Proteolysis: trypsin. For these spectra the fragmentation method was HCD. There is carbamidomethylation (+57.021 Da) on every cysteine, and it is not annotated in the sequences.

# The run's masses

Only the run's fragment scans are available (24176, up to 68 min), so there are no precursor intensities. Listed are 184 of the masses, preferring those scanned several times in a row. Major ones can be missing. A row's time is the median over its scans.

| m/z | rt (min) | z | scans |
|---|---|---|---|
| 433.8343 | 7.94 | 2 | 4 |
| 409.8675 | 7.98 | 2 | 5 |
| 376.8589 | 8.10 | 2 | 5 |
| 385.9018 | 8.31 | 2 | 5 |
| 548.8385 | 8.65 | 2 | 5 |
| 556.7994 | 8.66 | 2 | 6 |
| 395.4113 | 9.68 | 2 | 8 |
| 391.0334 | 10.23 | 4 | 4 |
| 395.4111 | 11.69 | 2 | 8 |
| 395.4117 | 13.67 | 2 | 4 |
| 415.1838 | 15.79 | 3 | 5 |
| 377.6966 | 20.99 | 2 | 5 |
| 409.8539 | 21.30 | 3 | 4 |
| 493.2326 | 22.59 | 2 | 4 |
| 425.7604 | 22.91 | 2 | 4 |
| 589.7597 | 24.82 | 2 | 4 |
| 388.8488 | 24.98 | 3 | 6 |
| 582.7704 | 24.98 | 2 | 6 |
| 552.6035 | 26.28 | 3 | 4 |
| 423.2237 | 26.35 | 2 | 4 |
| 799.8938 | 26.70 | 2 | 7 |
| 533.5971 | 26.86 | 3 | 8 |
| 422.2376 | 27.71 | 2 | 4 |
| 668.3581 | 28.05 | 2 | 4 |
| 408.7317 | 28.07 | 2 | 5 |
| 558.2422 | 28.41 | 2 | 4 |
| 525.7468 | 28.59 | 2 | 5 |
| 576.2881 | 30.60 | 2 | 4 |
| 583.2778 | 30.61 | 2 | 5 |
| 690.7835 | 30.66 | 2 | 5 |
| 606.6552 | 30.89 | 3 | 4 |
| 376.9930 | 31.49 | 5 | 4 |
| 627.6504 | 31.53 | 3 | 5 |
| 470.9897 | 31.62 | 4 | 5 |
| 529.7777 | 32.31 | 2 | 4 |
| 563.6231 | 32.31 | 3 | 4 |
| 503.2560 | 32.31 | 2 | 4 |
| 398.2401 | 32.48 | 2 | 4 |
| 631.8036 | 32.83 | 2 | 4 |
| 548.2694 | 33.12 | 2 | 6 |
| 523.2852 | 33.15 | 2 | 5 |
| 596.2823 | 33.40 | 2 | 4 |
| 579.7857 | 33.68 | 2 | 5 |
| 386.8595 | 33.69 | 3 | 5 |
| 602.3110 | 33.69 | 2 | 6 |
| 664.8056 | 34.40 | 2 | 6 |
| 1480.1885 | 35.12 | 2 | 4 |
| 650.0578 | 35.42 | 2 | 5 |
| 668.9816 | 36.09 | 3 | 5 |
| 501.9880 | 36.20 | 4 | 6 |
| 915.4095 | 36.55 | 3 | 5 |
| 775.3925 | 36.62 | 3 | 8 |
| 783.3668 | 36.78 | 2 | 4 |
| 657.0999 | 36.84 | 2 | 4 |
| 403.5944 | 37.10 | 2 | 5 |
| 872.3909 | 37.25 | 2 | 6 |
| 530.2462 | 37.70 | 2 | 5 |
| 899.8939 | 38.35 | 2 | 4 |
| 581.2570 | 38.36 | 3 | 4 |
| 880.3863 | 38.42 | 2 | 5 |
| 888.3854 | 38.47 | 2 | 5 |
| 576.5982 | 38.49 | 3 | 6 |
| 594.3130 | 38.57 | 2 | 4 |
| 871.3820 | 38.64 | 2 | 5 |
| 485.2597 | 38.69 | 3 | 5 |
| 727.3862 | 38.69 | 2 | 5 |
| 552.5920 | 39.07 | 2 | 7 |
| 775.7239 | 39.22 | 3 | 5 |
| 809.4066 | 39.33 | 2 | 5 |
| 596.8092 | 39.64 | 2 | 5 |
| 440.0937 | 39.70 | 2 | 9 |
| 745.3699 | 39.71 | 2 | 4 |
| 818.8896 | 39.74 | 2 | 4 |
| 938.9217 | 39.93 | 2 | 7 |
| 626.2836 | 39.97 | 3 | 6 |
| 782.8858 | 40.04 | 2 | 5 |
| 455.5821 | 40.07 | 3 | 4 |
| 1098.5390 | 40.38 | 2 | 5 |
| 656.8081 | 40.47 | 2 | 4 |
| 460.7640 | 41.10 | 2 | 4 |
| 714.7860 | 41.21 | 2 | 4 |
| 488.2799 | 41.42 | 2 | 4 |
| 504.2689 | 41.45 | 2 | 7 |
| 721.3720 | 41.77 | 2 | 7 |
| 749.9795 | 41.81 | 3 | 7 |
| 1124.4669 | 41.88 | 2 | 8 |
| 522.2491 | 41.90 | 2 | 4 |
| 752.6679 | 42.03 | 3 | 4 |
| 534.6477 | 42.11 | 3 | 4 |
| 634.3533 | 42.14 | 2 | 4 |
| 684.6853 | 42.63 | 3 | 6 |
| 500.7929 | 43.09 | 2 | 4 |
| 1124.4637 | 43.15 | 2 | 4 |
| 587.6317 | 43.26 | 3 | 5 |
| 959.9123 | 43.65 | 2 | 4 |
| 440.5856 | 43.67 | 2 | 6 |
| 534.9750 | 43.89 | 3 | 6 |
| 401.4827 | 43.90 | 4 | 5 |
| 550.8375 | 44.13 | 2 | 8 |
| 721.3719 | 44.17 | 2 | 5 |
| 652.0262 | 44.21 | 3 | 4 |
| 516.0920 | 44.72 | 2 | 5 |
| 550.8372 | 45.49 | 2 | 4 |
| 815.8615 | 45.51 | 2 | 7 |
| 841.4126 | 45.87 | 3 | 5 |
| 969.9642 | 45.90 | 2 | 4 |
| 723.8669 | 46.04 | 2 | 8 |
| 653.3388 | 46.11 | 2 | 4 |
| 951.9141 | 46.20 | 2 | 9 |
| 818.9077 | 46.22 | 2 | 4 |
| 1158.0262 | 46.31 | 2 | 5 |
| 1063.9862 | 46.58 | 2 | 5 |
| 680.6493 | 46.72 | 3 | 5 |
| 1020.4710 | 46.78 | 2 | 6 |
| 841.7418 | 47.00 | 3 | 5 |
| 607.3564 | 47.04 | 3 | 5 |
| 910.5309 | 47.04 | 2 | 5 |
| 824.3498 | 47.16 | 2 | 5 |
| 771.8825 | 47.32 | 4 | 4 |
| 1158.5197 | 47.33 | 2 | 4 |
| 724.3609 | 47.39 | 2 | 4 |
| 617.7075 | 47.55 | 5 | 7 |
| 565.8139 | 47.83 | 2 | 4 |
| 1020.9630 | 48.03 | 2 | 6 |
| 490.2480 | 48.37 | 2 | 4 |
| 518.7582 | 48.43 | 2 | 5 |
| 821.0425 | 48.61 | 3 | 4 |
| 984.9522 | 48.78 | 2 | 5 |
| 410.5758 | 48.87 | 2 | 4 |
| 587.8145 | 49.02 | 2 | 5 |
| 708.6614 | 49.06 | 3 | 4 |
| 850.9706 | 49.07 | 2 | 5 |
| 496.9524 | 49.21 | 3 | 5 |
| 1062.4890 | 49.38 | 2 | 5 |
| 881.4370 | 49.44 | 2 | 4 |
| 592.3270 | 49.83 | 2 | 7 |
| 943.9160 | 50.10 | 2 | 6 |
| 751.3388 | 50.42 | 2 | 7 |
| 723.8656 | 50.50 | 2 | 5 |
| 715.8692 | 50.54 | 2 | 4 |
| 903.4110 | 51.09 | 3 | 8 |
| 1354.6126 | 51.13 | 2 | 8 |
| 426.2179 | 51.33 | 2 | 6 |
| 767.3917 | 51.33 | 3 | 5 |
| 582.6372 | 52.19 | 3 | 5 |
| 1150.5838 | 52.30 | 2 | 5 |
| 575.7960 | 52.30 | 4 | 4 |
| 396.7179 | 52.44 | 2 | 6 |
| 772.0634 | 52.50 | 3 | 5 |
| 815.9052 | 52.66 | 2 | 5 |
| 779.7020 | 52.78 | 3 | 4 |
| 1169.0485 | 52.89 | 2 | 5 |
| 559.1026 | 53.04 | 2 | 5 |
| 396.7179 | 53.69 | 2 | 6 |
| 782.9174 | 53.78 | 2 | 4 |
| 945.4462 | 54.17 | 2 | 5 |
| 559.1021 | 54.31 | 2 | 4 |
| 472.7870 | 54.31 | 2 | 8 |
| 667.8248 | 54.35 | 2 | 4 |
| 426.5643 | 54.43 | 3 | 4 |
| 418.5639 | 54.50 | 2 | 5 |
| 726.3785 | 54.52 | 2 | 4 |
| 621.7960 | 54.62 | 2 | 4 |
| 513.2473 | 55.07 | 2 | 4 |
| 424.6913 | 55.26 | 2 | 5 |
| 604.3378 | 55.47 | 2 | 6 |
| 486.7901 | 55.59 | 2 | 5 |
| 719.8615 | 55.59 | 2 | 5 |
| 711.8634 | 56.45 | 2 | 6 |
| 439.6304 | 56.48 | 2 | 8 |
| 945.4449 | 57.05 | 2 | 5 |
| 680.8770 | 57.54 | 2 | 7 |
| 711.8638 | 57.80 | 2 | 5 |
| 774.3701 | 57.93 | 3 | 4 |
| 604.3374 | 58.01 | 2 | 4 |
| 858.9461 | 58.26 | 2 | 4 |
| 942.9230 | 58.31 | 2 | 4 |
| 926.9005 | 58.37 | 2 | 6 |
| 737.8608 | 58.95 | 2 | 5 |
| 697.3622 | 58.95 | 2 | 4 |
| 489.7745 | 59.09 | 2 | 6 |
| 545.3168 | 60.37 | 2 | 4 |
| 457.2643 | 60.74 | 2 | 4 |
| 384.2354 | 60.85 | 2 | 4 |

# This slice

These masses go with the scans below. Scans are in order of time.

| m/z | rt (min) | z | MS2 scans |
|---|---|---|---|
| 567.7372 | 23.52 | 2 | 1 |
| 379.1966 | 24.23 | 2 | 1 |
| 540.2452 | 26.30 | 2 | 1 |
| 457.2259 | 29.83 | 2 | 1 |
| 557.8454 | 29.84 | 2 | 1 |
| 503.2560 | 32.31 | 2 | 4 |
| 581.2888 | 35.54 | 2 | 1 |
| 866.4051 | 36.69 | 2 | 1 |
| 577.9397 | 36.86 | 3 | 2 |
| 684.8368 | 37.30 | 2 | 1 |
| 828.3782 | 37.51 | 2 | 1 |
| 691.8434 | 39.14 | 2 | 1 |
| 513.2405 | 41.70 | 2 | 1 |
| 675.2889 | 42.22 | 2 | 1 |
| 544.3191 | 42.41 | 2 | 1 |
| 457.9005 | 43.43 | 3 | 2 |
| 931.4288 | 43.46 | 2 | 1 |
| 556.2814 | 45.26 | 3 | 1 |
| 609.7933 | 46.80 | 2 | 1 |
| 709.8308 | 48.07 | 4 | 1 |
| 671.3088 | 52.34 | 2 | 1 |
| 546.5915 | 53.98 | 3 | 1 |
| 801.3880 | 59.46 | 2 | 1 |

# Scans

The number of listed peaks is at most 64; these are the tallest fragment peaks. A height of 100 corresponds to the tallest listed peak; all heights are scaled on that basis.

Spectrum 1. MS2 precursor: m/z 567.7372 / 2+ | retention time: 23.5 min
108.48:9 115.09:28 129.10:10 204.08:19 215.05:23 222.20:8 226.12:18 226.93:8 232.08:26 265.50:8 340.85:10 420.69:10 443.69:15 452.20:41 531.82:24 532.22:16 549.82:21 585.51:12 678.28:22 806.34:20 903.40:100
Explained peaks: y1-18 = 129.10; a2 = 204.08; internal-PQ = 226.12; b2 = 232.08; y7-17^2 = 443.69; y7^2 = 452.20; y8^2 = 532.22; y5 = 678.28; y6 = 806.34; y7 = 903.40
Top candidate: ACPQEQCNK, almost certain

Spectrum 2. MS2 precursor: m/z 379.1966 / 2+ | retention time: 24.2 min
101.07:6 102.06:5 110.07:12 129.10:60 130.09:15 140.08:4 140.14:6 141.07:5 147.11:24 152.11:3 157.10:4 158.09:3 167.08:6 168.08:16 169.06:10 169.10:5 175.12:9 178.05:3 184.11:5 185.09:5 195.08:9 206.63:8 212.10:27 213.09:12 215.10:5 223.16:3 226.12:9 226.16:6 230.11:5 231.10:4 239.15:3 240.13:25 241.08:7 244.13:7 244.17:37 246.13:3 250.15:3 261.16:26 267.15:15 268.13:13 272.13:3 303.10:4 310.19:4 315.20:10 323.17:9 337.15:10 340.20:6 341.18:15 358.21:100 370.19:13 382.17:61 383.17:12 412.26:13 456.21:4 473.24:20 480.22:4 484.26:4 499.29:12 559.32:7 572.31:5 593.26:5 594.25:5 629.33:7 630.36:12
Explained peaks: a1 = 101.07; y1-18 = 129.10; y1-17 = 130.09; y1 = 147.11; internal-GV = 157.10; a2 = 158.09; b2-18 = 168.08; b2-17 = 169.06; internal-PN-28 = 184.11; internal-DP-28 = 185.09; internal-PN = 212.10; internal-DP = 213.09; internal-VD = 215.10; y2-17 = 244.13; y2 = 261.16; b3-18 = 267.15; b3-17 = 268.13; internal-GVD = 272.13; y3-18 = 340.20; y3-17 = 341.18; y3 = 358.21; parent-18^2 = 370.19; b4-18 = 382.17; y4-17 = 456.21; y4 = 473.24; y5 = 572.31; b6-18 = 593.26; b6-17 = 594.25; y6 = 629.33
Top candidate: QGVDPNK, almost certain

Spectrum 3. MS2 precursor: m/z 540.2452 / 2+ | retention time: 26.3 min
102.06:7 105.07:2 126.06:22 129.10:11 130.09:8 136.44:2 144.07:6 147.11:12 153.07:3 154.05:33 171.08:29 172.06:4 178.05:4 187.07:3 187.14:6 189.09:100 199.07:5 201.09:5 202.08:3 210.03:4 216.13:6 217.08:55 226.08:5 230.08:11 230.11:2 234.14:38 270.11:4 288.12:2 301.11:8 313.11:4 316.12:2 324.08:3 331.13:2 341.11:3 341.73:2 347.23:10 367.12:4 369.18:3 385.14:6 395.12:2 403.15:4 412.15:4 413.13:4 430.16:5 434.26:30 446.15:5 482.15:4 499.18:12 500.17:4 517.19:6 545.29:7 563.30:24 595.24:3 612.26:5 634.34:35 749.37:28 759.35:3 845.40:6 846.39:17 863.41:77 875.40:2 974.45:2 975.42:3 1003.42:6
Explained peaks: imm E = 102.06; y1-18 = 129.10; y1-17 = 130.09; y1 = 147.11; internal-DA = 187.07; a2 = 189.09; b2-18 = 199.07; internal-AE = 201.09; internal-ND-28 = 202.08; y2-18 = 216.13; b2 = 217.08; internal-ND = 230.08; y2 = 234.14; internal-AES-18 = 270.11; internal-AES = 288.12; internal-NDA = 301.11; b3-18 = 313.11; internal-DAE = 316.12; b3 = 331.13; y3 = 347.23; internal-DAES = 403.15; internal-ENDA = 430.16; y4 = 434.26; b4 = 446.15; b5-18 = 499.18; b5-17 = 500.17; b5 = 517.19; y5-18 = 545.29; y5 = 563.30; y6 = 634.34; y7 = 749.37; y8-18 = 845.40; y8-17 = 846.39; y8 = 863.41; y9-18 = 974.45; y9-17 = 975.42
Top candidate: SENDAESISK, almost certain

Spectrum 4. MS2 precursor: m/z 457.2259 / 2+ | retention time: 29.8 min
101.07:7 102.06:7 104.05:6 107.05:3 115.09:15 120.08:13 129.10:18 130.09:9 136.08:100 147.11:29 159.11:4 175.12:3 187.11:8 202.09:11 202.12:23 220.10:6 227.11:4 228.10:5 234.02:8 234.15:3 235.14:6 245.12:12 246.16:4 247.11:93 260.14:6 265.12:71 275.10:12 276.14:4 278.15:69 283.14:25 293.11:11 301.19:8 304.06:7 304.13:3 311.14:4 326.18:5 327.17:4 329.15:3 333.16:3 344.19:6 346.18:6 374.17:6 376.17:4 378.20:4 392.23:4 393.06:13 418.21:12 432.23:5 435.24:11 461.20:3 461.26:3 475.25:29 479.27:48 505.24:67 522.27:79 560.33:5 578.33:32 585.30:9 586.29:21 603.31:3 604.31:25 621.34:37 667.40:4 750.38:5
Explained peaks: a1 = 102.06; imm M = 104.05; y1-18 = 129.10; y1-17 = 130.09; imm Y = 136.08; y1 = 147.11; internal-VS-28 = 159.11; internal-VS = 187.11; internal-SR(cit)-18 = 227.11; internal-SR(cit) = 245.12; y2-18 = 260.14; a2 = 265.12; b2-18 = 275.10; y2 = 278.15; b2 = 293.11; internal-VSR(cit)-18 = 326.18; internal-VSR(cit) = 344.19; b3-18 = 374.17; internal-SR(cit)M = 376.17; y3-17 = 418.21; y3 = 435.24; y4-17 = 505.24; y4 = 522.27; y5-17 = 604.31; y5 = 621.34
Top candidate: EYVSR(cit)MK, highly likely

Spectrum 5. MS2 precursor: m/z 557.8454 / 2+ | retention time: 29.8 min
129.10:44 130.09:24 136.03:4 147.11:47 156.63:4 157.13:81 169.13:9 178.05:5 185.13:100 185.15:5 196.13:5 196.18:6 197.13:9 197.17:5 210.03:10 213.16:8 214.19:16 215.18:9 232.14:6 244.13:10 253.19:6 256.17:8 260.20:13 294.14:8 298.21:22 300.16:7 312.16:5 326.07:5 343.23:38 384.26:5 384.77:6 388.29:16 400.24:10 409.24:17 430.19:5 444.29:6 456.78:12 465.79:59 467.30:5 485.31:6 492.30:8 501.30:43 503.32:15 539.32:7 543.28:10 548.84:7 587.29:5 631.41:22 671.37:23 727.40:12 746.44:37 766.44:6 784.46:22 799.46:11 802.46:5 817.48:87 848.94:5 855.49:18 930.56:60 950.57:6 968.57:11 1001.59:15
Explained peaks: y1-18 = 129.10; y1-17 = 130.09; y1 = 147.11; a2 = 157.13; b2 = 185.13; internal-DK = 244.13; internal-ALA = 256.17; y2 = 260.20; b3 = 298.21; internal-LAD = 300.16; y3 = 388.29; y7-18^2 = 400.24; y7^2 = 409.24; internal-ADKD = 430.19; y8-18^2 = 456.78; y8^2 = 465.79; y4-18 = 485.31; y9-18^2 = 492.30; y9^2 = 501.30; y4 = 503.32; parent-18^2 = 548.84; y5 = 631.41; b7 = 727.40; y6 = 746.44; y7-18 = 799.46; y7 = 817.48; b8 = 855.49; y8 = 930.56; b9-18 = 950.57; b9 = 968.57; y9 = 1001.59
Top candidate: LALADKDKLK, almost certain

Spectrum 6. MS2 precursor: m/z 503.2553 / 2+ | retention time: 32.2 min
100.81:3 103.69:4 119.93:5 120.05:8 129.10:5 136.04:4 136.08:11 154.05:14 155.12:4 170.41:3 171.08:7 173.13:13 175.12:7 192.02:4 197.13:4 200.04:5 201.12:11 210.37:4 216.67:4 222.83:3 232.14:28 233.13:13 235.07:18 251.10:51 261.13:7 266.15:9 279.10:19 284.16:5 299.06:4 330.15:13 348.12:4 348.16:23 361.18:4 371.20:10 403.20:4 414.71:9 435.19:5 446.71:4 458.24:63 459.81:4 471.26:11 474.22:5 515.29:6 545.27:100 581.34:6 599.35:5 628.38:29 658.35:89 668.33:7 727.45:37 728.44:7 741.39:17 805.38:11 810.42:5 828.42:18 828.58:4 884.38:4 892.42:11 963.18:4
Explained peaks: a2 = 173.13; y1 = 175.12; b2 = 201.12; y2 = 232.14; internal-M(ox)L-28 = 233.13; internal-SM(ox) = 235.07; internal-M(ox)L = 261.13; b3-64 = 284.16; b3-18 = 330.15; b3 = 348.16; y3 = 361.18; y7-64^2 = 371.20; y7^2 = 403.20; y8-64^2 = 414.71; y8^2 = 446.71; y4 = 458.24; parent-64^2 = 471.26; y5 = 545.27; y6 = 658.35; y7-64 = 741.39; y7 = 805.38; y8-64 = 828.42; y8 = 892.42
Top candidate: LSM(ox)LSPEGR, almost certain

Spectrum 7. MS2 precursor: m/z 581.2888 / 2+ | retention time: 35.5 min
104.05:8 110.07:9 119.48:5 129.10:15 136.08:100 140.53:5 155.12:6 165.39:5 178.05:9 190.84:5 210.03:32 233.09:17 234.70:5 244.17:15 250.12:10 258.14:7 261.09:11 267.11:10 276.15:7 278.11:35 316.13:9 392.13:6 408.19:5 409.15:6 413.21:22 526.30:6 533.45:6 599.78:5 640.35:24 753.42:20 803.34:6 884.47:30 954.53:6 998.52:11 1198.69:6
Explained peaks: imm M = 104.05; imm H = 110.07; y1-18 = 129.10; imm Y = 136.08; a2 = 250.12; y2-18 = 258.14; b2-17 = 261.09; internal-HE = 267.11; y2 = 276.15; b2 = 278.11; b3-17 = 392.13; b3 = 409.15; y3 = 413.21; y4 = 526.30; y5 = 640.35; y6 = 753.42; y7 = 884.47; y8 = 998.52
Top candidate: YNMLNIHEK, almost certain

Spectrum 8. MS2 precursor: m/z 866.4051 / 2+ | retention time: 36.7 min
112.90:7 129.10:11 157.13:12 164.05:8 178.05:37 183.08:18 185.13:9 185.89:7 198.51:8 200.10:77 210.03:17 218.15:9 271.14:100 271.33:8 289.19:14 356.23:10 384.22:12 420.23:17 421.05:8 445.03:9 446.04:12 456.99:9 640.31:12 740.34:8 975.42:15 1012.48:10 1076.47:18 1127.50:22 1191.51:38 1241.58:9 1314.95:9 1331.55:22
Explained peaks: y1-18 = 129.10; internal-AL-28 = 157.13; b2-17 = 183.08; internal-AL = 185.13; b2 = 200.10; y2 = 218.15; b3 = 271.14; y3 = 289.19; a4 = 356.23; b4 = 384.22; y4 = 420.23; y6 = 640.31; y9 = 975.42; y10-64 = 1012.48; y10 = 1076.47; y11-64 = 1127.50; y11 = 1191.51
Top candidate: AQALRDTSTM(ox)GYMAAK picked at isotope +1, highly likely

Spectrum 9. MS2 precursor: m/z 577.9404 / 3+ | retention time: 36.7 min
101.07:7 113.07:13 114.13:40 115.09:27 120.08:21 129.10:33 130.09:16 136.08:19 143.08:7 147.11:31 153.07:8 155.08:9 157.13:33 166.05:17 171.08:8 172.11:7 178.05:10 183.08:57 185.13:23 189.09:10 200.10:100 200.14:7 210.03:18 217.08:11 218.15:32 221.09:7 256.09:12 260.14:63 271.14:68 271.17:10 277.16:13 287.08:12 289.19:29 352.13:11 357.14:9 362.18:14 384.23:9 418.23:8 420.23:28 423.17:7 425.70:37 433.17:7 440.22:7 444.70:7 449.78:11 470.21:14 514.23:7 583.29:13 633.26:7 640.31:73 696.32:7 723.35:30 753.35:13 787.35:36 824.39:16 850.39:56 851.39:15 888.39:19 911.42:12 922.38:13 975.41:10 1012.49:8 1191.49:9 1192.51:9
Explained peaks: imm Q = 101.07; internal-AA-28 = 115.09; y1-18 = 129.10; y1-17 = 130.09; imm Y = 136.08; internal-AA = 143.08; y1 = 147.11; internal-AL-28 = 157.13; internal-TS-18 = 171.08; a2 = 172.11; b2-17 = 183.08; internal-AL = 185.13; internal-TS = 189.09; b2 = 200.10; y2-18 = 200.14; internal-DT = 217.08; y2 = 218.15; internal-GY = 221.09; b3 = 271.14; y3 = 289.19; internal-GYM = 352.13; b4 = 384.23; y4 = 420.23; y8^2 = 444.70; y5 = 583.29; y6 = 640.31; y7-64 = 723.35; y7 = 787.35; y8 = 888.39; y11 = 1191.49; y11 13C = 1192.51
Top candidate: AQALRDTSTM(ox)GYMAAK picked at isotope +1, highly likely

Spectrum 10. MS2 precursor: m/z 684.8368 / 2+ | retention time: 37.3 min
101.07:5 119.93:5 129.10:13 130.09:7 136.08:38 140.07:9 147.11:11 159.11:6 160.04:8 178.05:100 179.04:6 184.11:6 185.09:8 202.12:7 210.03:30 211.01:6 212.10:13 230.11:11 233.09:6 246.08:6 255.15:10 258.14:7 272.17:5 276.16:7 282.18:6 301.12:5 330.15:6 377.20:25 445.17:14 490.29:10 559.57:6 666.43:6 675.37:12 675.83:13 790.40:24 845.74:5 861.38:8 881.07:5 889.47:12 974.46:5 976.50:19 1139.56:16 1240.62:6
Explained peaks: a1 = 101.07; y1-18 = 129.10; y1-17 = 130.09; imm Y = 136.08; y1 = 147.11; a2 = 202.12; b2-18 = 212.10; b2 = 230.11; y2-18 = 258.14; y2 = 276.16; internal-DNA = 301.12; y3 = 377.20; y4 = 490.29; y6 = 675.37; parent-18^2 = 675.83; y7 = 790.40; b8-18 = 861.38; y8 = 889.47; b9-18 = 974.46; y9 = 976.50; y10 = 1139.56; y11 = 1240.62
Top candidate: QTYSVDNAITEK, almost certain

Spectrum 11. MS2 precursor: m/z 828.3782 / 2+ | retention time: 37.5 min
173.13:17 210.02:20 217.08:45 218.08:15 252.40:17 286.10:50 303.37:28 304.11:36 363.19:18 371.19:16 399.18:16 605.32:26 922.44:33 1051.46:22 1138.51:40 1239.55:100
Explained peaks: b2 = 217.08; b3-18 = 286.10; b3 = 304.11; y3 = 363.19; b4-18 = 399.18; y5 = 605.32; y8 = 922.44; b10 = 1051.46; y10 = 1138.51; y11 = 1239.55
Top candidate: TDSITSESTEIETDK, almost certain

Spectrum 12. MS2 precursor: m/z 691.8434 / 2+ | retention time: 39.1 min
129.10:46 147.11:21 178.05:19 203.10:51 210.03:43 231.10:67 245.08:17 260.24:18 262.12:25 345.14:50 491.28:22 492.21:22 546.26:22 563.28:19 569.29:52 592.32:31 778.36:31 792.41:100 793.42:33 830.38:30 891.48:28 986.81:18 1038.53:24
Explained peaks: y1-18 = 129.10; y1 = 147.11; a2 = 203.10; b2 = 231.10; internal-NF = 262.12; b3 = 345.14; y5 = 491.28; b4 = 492.21; y6 = 592.32; y8 = 792.41; y9 = 891.48; y10 = 1038.53
Top candidate: TENFVAETSSVAK, almost certain

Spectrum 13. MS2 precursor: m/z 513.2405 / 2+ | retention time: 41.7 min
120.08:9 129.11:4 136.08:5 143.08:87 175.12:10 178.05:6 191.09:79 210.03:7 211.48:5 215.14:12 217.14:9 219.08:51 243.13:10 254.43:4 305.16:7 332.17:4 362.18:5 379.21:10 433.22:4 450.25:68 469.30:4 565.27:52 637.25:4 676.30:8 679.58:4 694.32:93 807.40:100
Explained peaks: imm F = 120.08; imm R = 129.11; y1 = 175.12; a2 = 191.09; internal-IE-28 = 215.14; b2 = 219.08; internal-IE = 243.13; y2-17 = 305.16; b3 = 332.17; y3-17 = 362.18; y3 = 379.21; y4-17 = 433.22; y4 = 450.25; y5 = 565.27; y6-18 = 676.30; y6 = 694.32; y7 = 807.40
Top candidate: SMIEDAGFR, highly likely; or AM(ox)IEDAGFR, less likely

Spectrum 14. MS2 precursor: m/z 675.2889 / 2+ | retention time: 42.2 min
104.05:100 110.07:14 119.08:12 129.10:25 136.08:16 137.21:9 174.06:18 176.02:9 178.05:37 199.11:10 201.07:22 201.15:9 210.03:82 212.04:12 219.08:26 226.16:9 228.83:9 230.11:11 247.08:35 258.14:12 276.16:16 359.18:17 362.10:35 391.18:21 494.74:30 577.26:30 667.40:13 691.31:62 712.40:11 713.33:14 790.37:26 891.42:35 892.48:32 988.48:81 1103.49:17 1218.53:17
Explained peaks: imm M = 104.05; y1-18 = 129.10; internal-PT = 199.11; a2 = 219.08; b2 = 247.08; y2-18 = 258.14; y2 = 276.16; b3 = 362.10; y3 = 391.18; y8^2 = 494.74; y4 = 577.26; y5 = 691.31; internal-PTVNWD = 713.33; y6 = 790.37; y7 = 891.42; y8 = 988.48; y9 = 1103.49; y10 = 1218.53
Top candidate: MDDPTVNWDEK, almost certain

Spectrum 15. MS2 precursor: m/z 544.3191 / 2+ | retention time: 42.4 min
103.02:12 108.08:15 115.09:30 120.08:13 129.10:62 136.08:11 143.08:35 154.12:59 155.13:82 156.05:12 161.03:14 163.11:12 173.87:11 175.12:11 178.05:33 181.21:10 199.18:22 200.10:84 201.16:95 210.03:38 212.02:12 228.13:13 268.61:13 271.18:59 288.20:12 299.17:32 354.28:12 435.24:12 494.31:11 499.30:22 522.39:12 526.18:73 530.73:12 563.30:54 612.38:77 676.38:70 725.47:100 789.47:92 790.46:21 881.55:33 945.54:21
Explained peaks: a2 = 115.09; b2 = 143.08; y1 = 175.12; b3 = 200.10; internal-AGV = 228.13; y2-17 = 271.18; y2 = 288.20; b4 = 299.17; y3 = 435.24; y4-64 = 499.30; y4 = 563.30; y5-64 = 612.38; y5 = 676.38; y6-64 = 725.47; y6 = 789.47; y8-64 = 881.55; y8 = 945.54
Top candidate: AAGVILQM(ox)IR, almost certain

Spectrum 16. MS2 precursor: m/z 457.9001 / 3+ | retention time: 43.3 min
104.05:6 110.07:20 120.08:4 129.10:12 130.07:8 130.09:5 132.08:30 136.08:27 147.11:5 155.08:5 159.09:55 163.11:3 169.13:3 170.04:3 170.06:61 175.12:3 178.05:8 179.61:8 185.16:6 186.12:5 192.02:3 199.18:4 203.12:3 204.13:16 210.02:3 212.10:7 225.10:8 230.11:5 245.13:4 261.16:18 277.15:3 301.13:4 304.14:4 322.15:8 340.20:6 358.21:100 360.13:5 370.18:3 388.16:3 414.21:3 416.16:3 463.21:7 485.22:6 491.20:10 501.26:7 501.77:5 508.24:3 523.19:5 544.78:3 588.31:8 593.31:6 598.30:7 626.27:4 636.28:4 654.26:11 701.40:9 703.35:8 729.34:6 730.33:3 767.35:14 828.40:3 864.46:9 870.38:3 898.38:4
Explained peaks: imm M = 104.05; imm H = 110.07; y1-18 = 129.10; y1-17 = 130.09; imm Y = 136.08; y1 = 147.11; internal-PG = 155.08; imm W = 159.09; y4^2 = 179.61; y2-18 = 186.12; y2 = 204.13; internal-PGG = 212.10; internal-SH = 225.10; internal-LM = 245.13; y3 = 261.16; internal-YL = 277.15; internal-HY = 301.13; internal-PSH-18 = 304.14; internal-PSH = 322.15; y4-18 = 340.20; y4 = 358.21; internal-SHY = 388.16; internal-HYL = 414.21; internal-PSHY = 485.22; y9^2 = 501.26; b4 = 508.24; y10^2 = 544.78; y6 = 588.31; y11^2 = 593.31; internal-PSHYL = 598.30; y7 = 701.40; internal-PSHYLM = 729.34; y8 = 864.46
Top candidate: WPSHYLMVPGGK, almost certain

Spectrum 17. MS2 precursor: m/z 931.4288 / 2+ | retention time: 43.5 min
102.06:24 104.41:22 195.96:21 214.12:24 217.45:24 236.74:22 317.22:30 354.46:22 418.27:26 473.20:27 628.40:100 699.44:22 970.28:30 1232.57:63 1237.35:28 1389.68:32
Explained peaks: a1 = 102.06; y3 = 317.22; y4 = 418.27; y6 = 628.40; y7 = 699.44; y11 = 1232.57
Top candidate: ESEQGVCEDEAPLTLGK, highly likely

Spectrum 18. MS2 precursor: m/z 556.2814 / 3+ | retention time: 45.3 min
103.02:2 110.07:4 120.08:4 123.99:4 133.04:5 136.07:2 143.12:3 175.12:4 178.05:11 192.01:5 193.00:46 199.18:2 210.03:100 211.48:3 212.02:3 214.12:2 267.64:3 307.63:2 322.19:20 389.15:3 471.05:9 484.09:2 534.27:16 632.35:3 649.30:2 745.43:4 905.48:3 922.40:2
Explained peaks: imm H = 110.07; imm F = 120.08; imm C(cam) = 133.04; a2 = 143.12; y1 = 175.12; y4^2 = 267.64; y2 = 322.19; internal-CID = 389.15; y4 = 534.27; b6 = 632.35; y5 = 649.30; b7 = 745.43; b8 = 905.48; y7 = 922.40
Top candidate: VAQHPVLCIDPDFR, almost certain

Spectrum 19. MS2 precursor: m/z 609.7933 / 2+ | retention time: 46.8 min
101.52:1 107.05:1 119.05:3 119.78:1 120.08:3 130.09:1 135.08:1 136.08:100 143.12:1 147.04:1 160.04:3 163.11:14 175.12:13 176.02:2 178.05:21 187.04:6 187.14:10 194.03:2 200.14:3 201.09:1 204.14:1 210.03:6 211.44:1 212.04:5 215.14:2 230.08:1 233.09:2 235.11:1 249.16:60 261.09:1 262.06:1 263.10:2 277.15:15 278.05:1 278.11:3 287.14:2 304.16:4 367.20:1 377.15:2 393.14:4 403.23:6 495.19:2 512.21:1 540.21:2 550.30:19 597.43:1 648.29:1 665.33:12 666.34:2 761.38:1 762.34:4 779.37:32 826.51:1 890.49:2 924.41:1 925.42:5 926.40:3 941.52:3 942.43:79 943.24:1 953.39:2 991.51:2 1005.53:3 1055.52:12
Explained peaks: imm F = 120.08; imm Y = 136.08; y1 = 175.12; internal-ND = 230.08; internal-DF-28 = 235.11; a2 = 249.16; internal-DF = 263.10; b2 = 277.15; internal-YN = 278.11; y2-17 = 287.14; y2 = 304.16; internal-NDF = 377.15; internal-YND = 393.14; y3 = 403.23; internal-YNDF = 540.21; y4 = 550.30; y5 = 665.33; y6-17 = 762.34; y6 = 779.37; y7-18 = 924.41; y7 = 942.43; y8 = 1055.52
Top candidate: YLYNDFVER, almost certain

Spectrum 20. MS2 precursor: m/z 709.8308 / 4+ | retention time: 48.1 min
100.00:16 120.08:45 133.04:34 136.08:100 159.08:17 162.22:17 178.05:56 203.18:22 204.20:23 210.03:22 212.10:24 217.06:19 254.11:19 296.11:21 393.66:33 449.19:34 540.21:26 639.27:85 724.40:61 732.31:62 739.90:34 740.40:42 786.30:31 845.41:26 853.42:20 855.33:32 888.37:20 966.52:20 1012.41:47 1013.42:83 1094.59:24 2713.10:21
Explained peaks: imm F = 120.08; imm C(cam) = 133.04; imm Y = 136.08; internal-TG = 159.08; b7^2 = 393.66; b5 = 540.21; b6 = 639.27; y6 = 724.40; y13^2 = 739.90; b7 = 786.30; y8 = 966.52; y9 = 1094.59
Top candidate: HDETGVM(ox)CYFTPSSIQLEPHELTK picked at isotope +1, highly likely

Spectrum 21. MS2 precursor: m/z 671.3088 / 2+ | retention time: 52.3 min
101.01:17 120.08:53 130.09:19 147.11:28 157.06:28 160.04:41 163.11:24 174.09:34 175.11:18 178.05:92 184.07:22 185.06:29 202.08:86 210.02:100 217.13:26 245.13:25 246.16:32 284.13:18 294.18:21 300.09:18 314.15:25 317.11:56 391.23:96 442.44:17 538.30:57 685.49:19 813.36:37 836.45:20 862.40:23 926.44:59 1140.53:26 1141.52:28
Explained peaks: imm F = 120.08; y1-17 = 130.09; y1 = 147.11; a2 = 174.09; b2-18 = 184.07; b2-17 = 185.06; b2 = 202.08; internal-FP-28 = 217.13; internal-FP = 245.13; y2 = 294.18; b3-17 = 300.09; b3 = 317.11; y3 = 391.23; y4 = 538.30; y6 = 813.36; y7 = 926.44; y9 = 1140.53; y9 13C = 1141.52
Top candidate: NSDVICDFPFK, almost certain

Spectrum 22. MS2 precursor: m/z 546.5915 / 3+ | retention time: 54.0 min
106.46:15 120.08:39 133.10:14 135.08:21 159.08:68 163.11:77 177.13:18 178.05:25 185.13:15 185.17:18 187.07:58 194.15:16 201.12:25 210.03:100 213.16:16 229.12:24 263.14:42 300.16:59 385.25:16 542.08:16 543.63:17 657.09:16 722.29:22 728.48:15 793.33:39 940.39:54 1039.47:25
Explained peaks: imm F = 120.08; a2 = 159.08; internal-AL = 185.13; internal-IV-28 = 185.17; b2 = 187.07; internal-DI-28 = 201.12; internal-IV = 213.16; internal-DI = 229.12; b3 = 300.16; y5 = 722.29; y6 = 793.33; y7 = 940.39; y8 = 1039.47
Top candidate: DALADIVFADCYHK, highly likely

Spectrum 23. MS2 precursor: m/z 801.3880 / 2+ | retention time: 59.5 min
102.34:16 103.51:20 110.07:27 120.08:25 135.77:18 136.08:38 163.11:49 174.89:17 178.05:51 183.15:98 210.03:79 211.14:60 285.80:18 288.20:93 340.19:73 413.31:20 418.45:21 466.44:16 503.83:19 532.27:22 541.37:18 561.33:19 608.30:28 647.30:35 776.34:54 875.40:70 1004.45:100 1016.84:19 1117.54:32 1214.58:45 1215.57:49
Explained peaks: imm Y = 136.08; y2 = 288.20; internal-PLE = 340.19; y4 = 532.27; y5 = 647.30; y6 = 776.34; y7 = 875.40; y8 = 1004.45; y9 = 1117.54; y10 = 1214.58; y10 13C = 1215.57
Top candidate: (pyro)-QYIPLEVEDEDLR, almost certain

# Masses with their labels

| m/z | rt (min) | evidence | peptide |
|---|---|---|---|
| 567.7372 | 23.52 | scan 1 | ACPQEQCNK |
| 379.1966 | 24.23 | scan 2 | QGVDPNK |
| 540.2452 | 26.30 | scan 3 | SENDAESISK |
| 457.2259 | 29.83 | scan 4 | EYVSR(cit)MK |
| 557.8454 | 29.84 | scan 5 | LALADKDKLK |
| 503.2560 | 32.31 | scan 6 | LSM(ox)LSPEGR |
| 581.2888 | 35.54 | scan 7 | YNMLNIHEK |
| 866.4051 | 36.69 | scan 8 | AQALRDTSTM(ox)GYMAAK picked at isotope +1 |
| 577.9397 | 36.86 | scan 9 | AQALRDTSTM(ox)GYMAAK picked at isotope +1 |
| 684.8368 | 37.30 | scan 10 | QTYSVDNAITEK |
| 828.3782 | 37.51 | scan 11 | TDSITSESTEIETDK |
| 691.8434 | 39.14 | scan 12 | TENFVAETSSVAK |
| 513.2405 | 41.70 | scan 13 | SMIEDAGFR |
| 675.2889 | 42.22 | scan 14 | MDDPTVNWDEK |
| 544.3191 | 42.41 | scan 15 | AAGVILQM(ox)IR |
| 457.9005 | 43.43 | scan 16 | WPSHYLMVPGGK |
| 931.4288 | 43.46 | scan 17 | ESEQGVCEDEAPLTLGK |
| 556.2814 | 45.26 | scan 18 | VAQHPVLCIDPDFR |
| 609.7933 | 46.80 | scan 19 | YLYNDFVER |
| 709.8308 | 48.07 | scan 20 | HDETGVM(ox)CYFTPSSIQLEPHELTK picked at isotope +1 |
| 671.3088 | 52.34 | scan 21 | NSDVICDFPFK |
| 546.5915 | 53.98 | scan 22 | DALADIVFADCYHK |
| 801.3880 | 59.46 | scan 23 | (pyro)-QYIPLEVEDEDLR |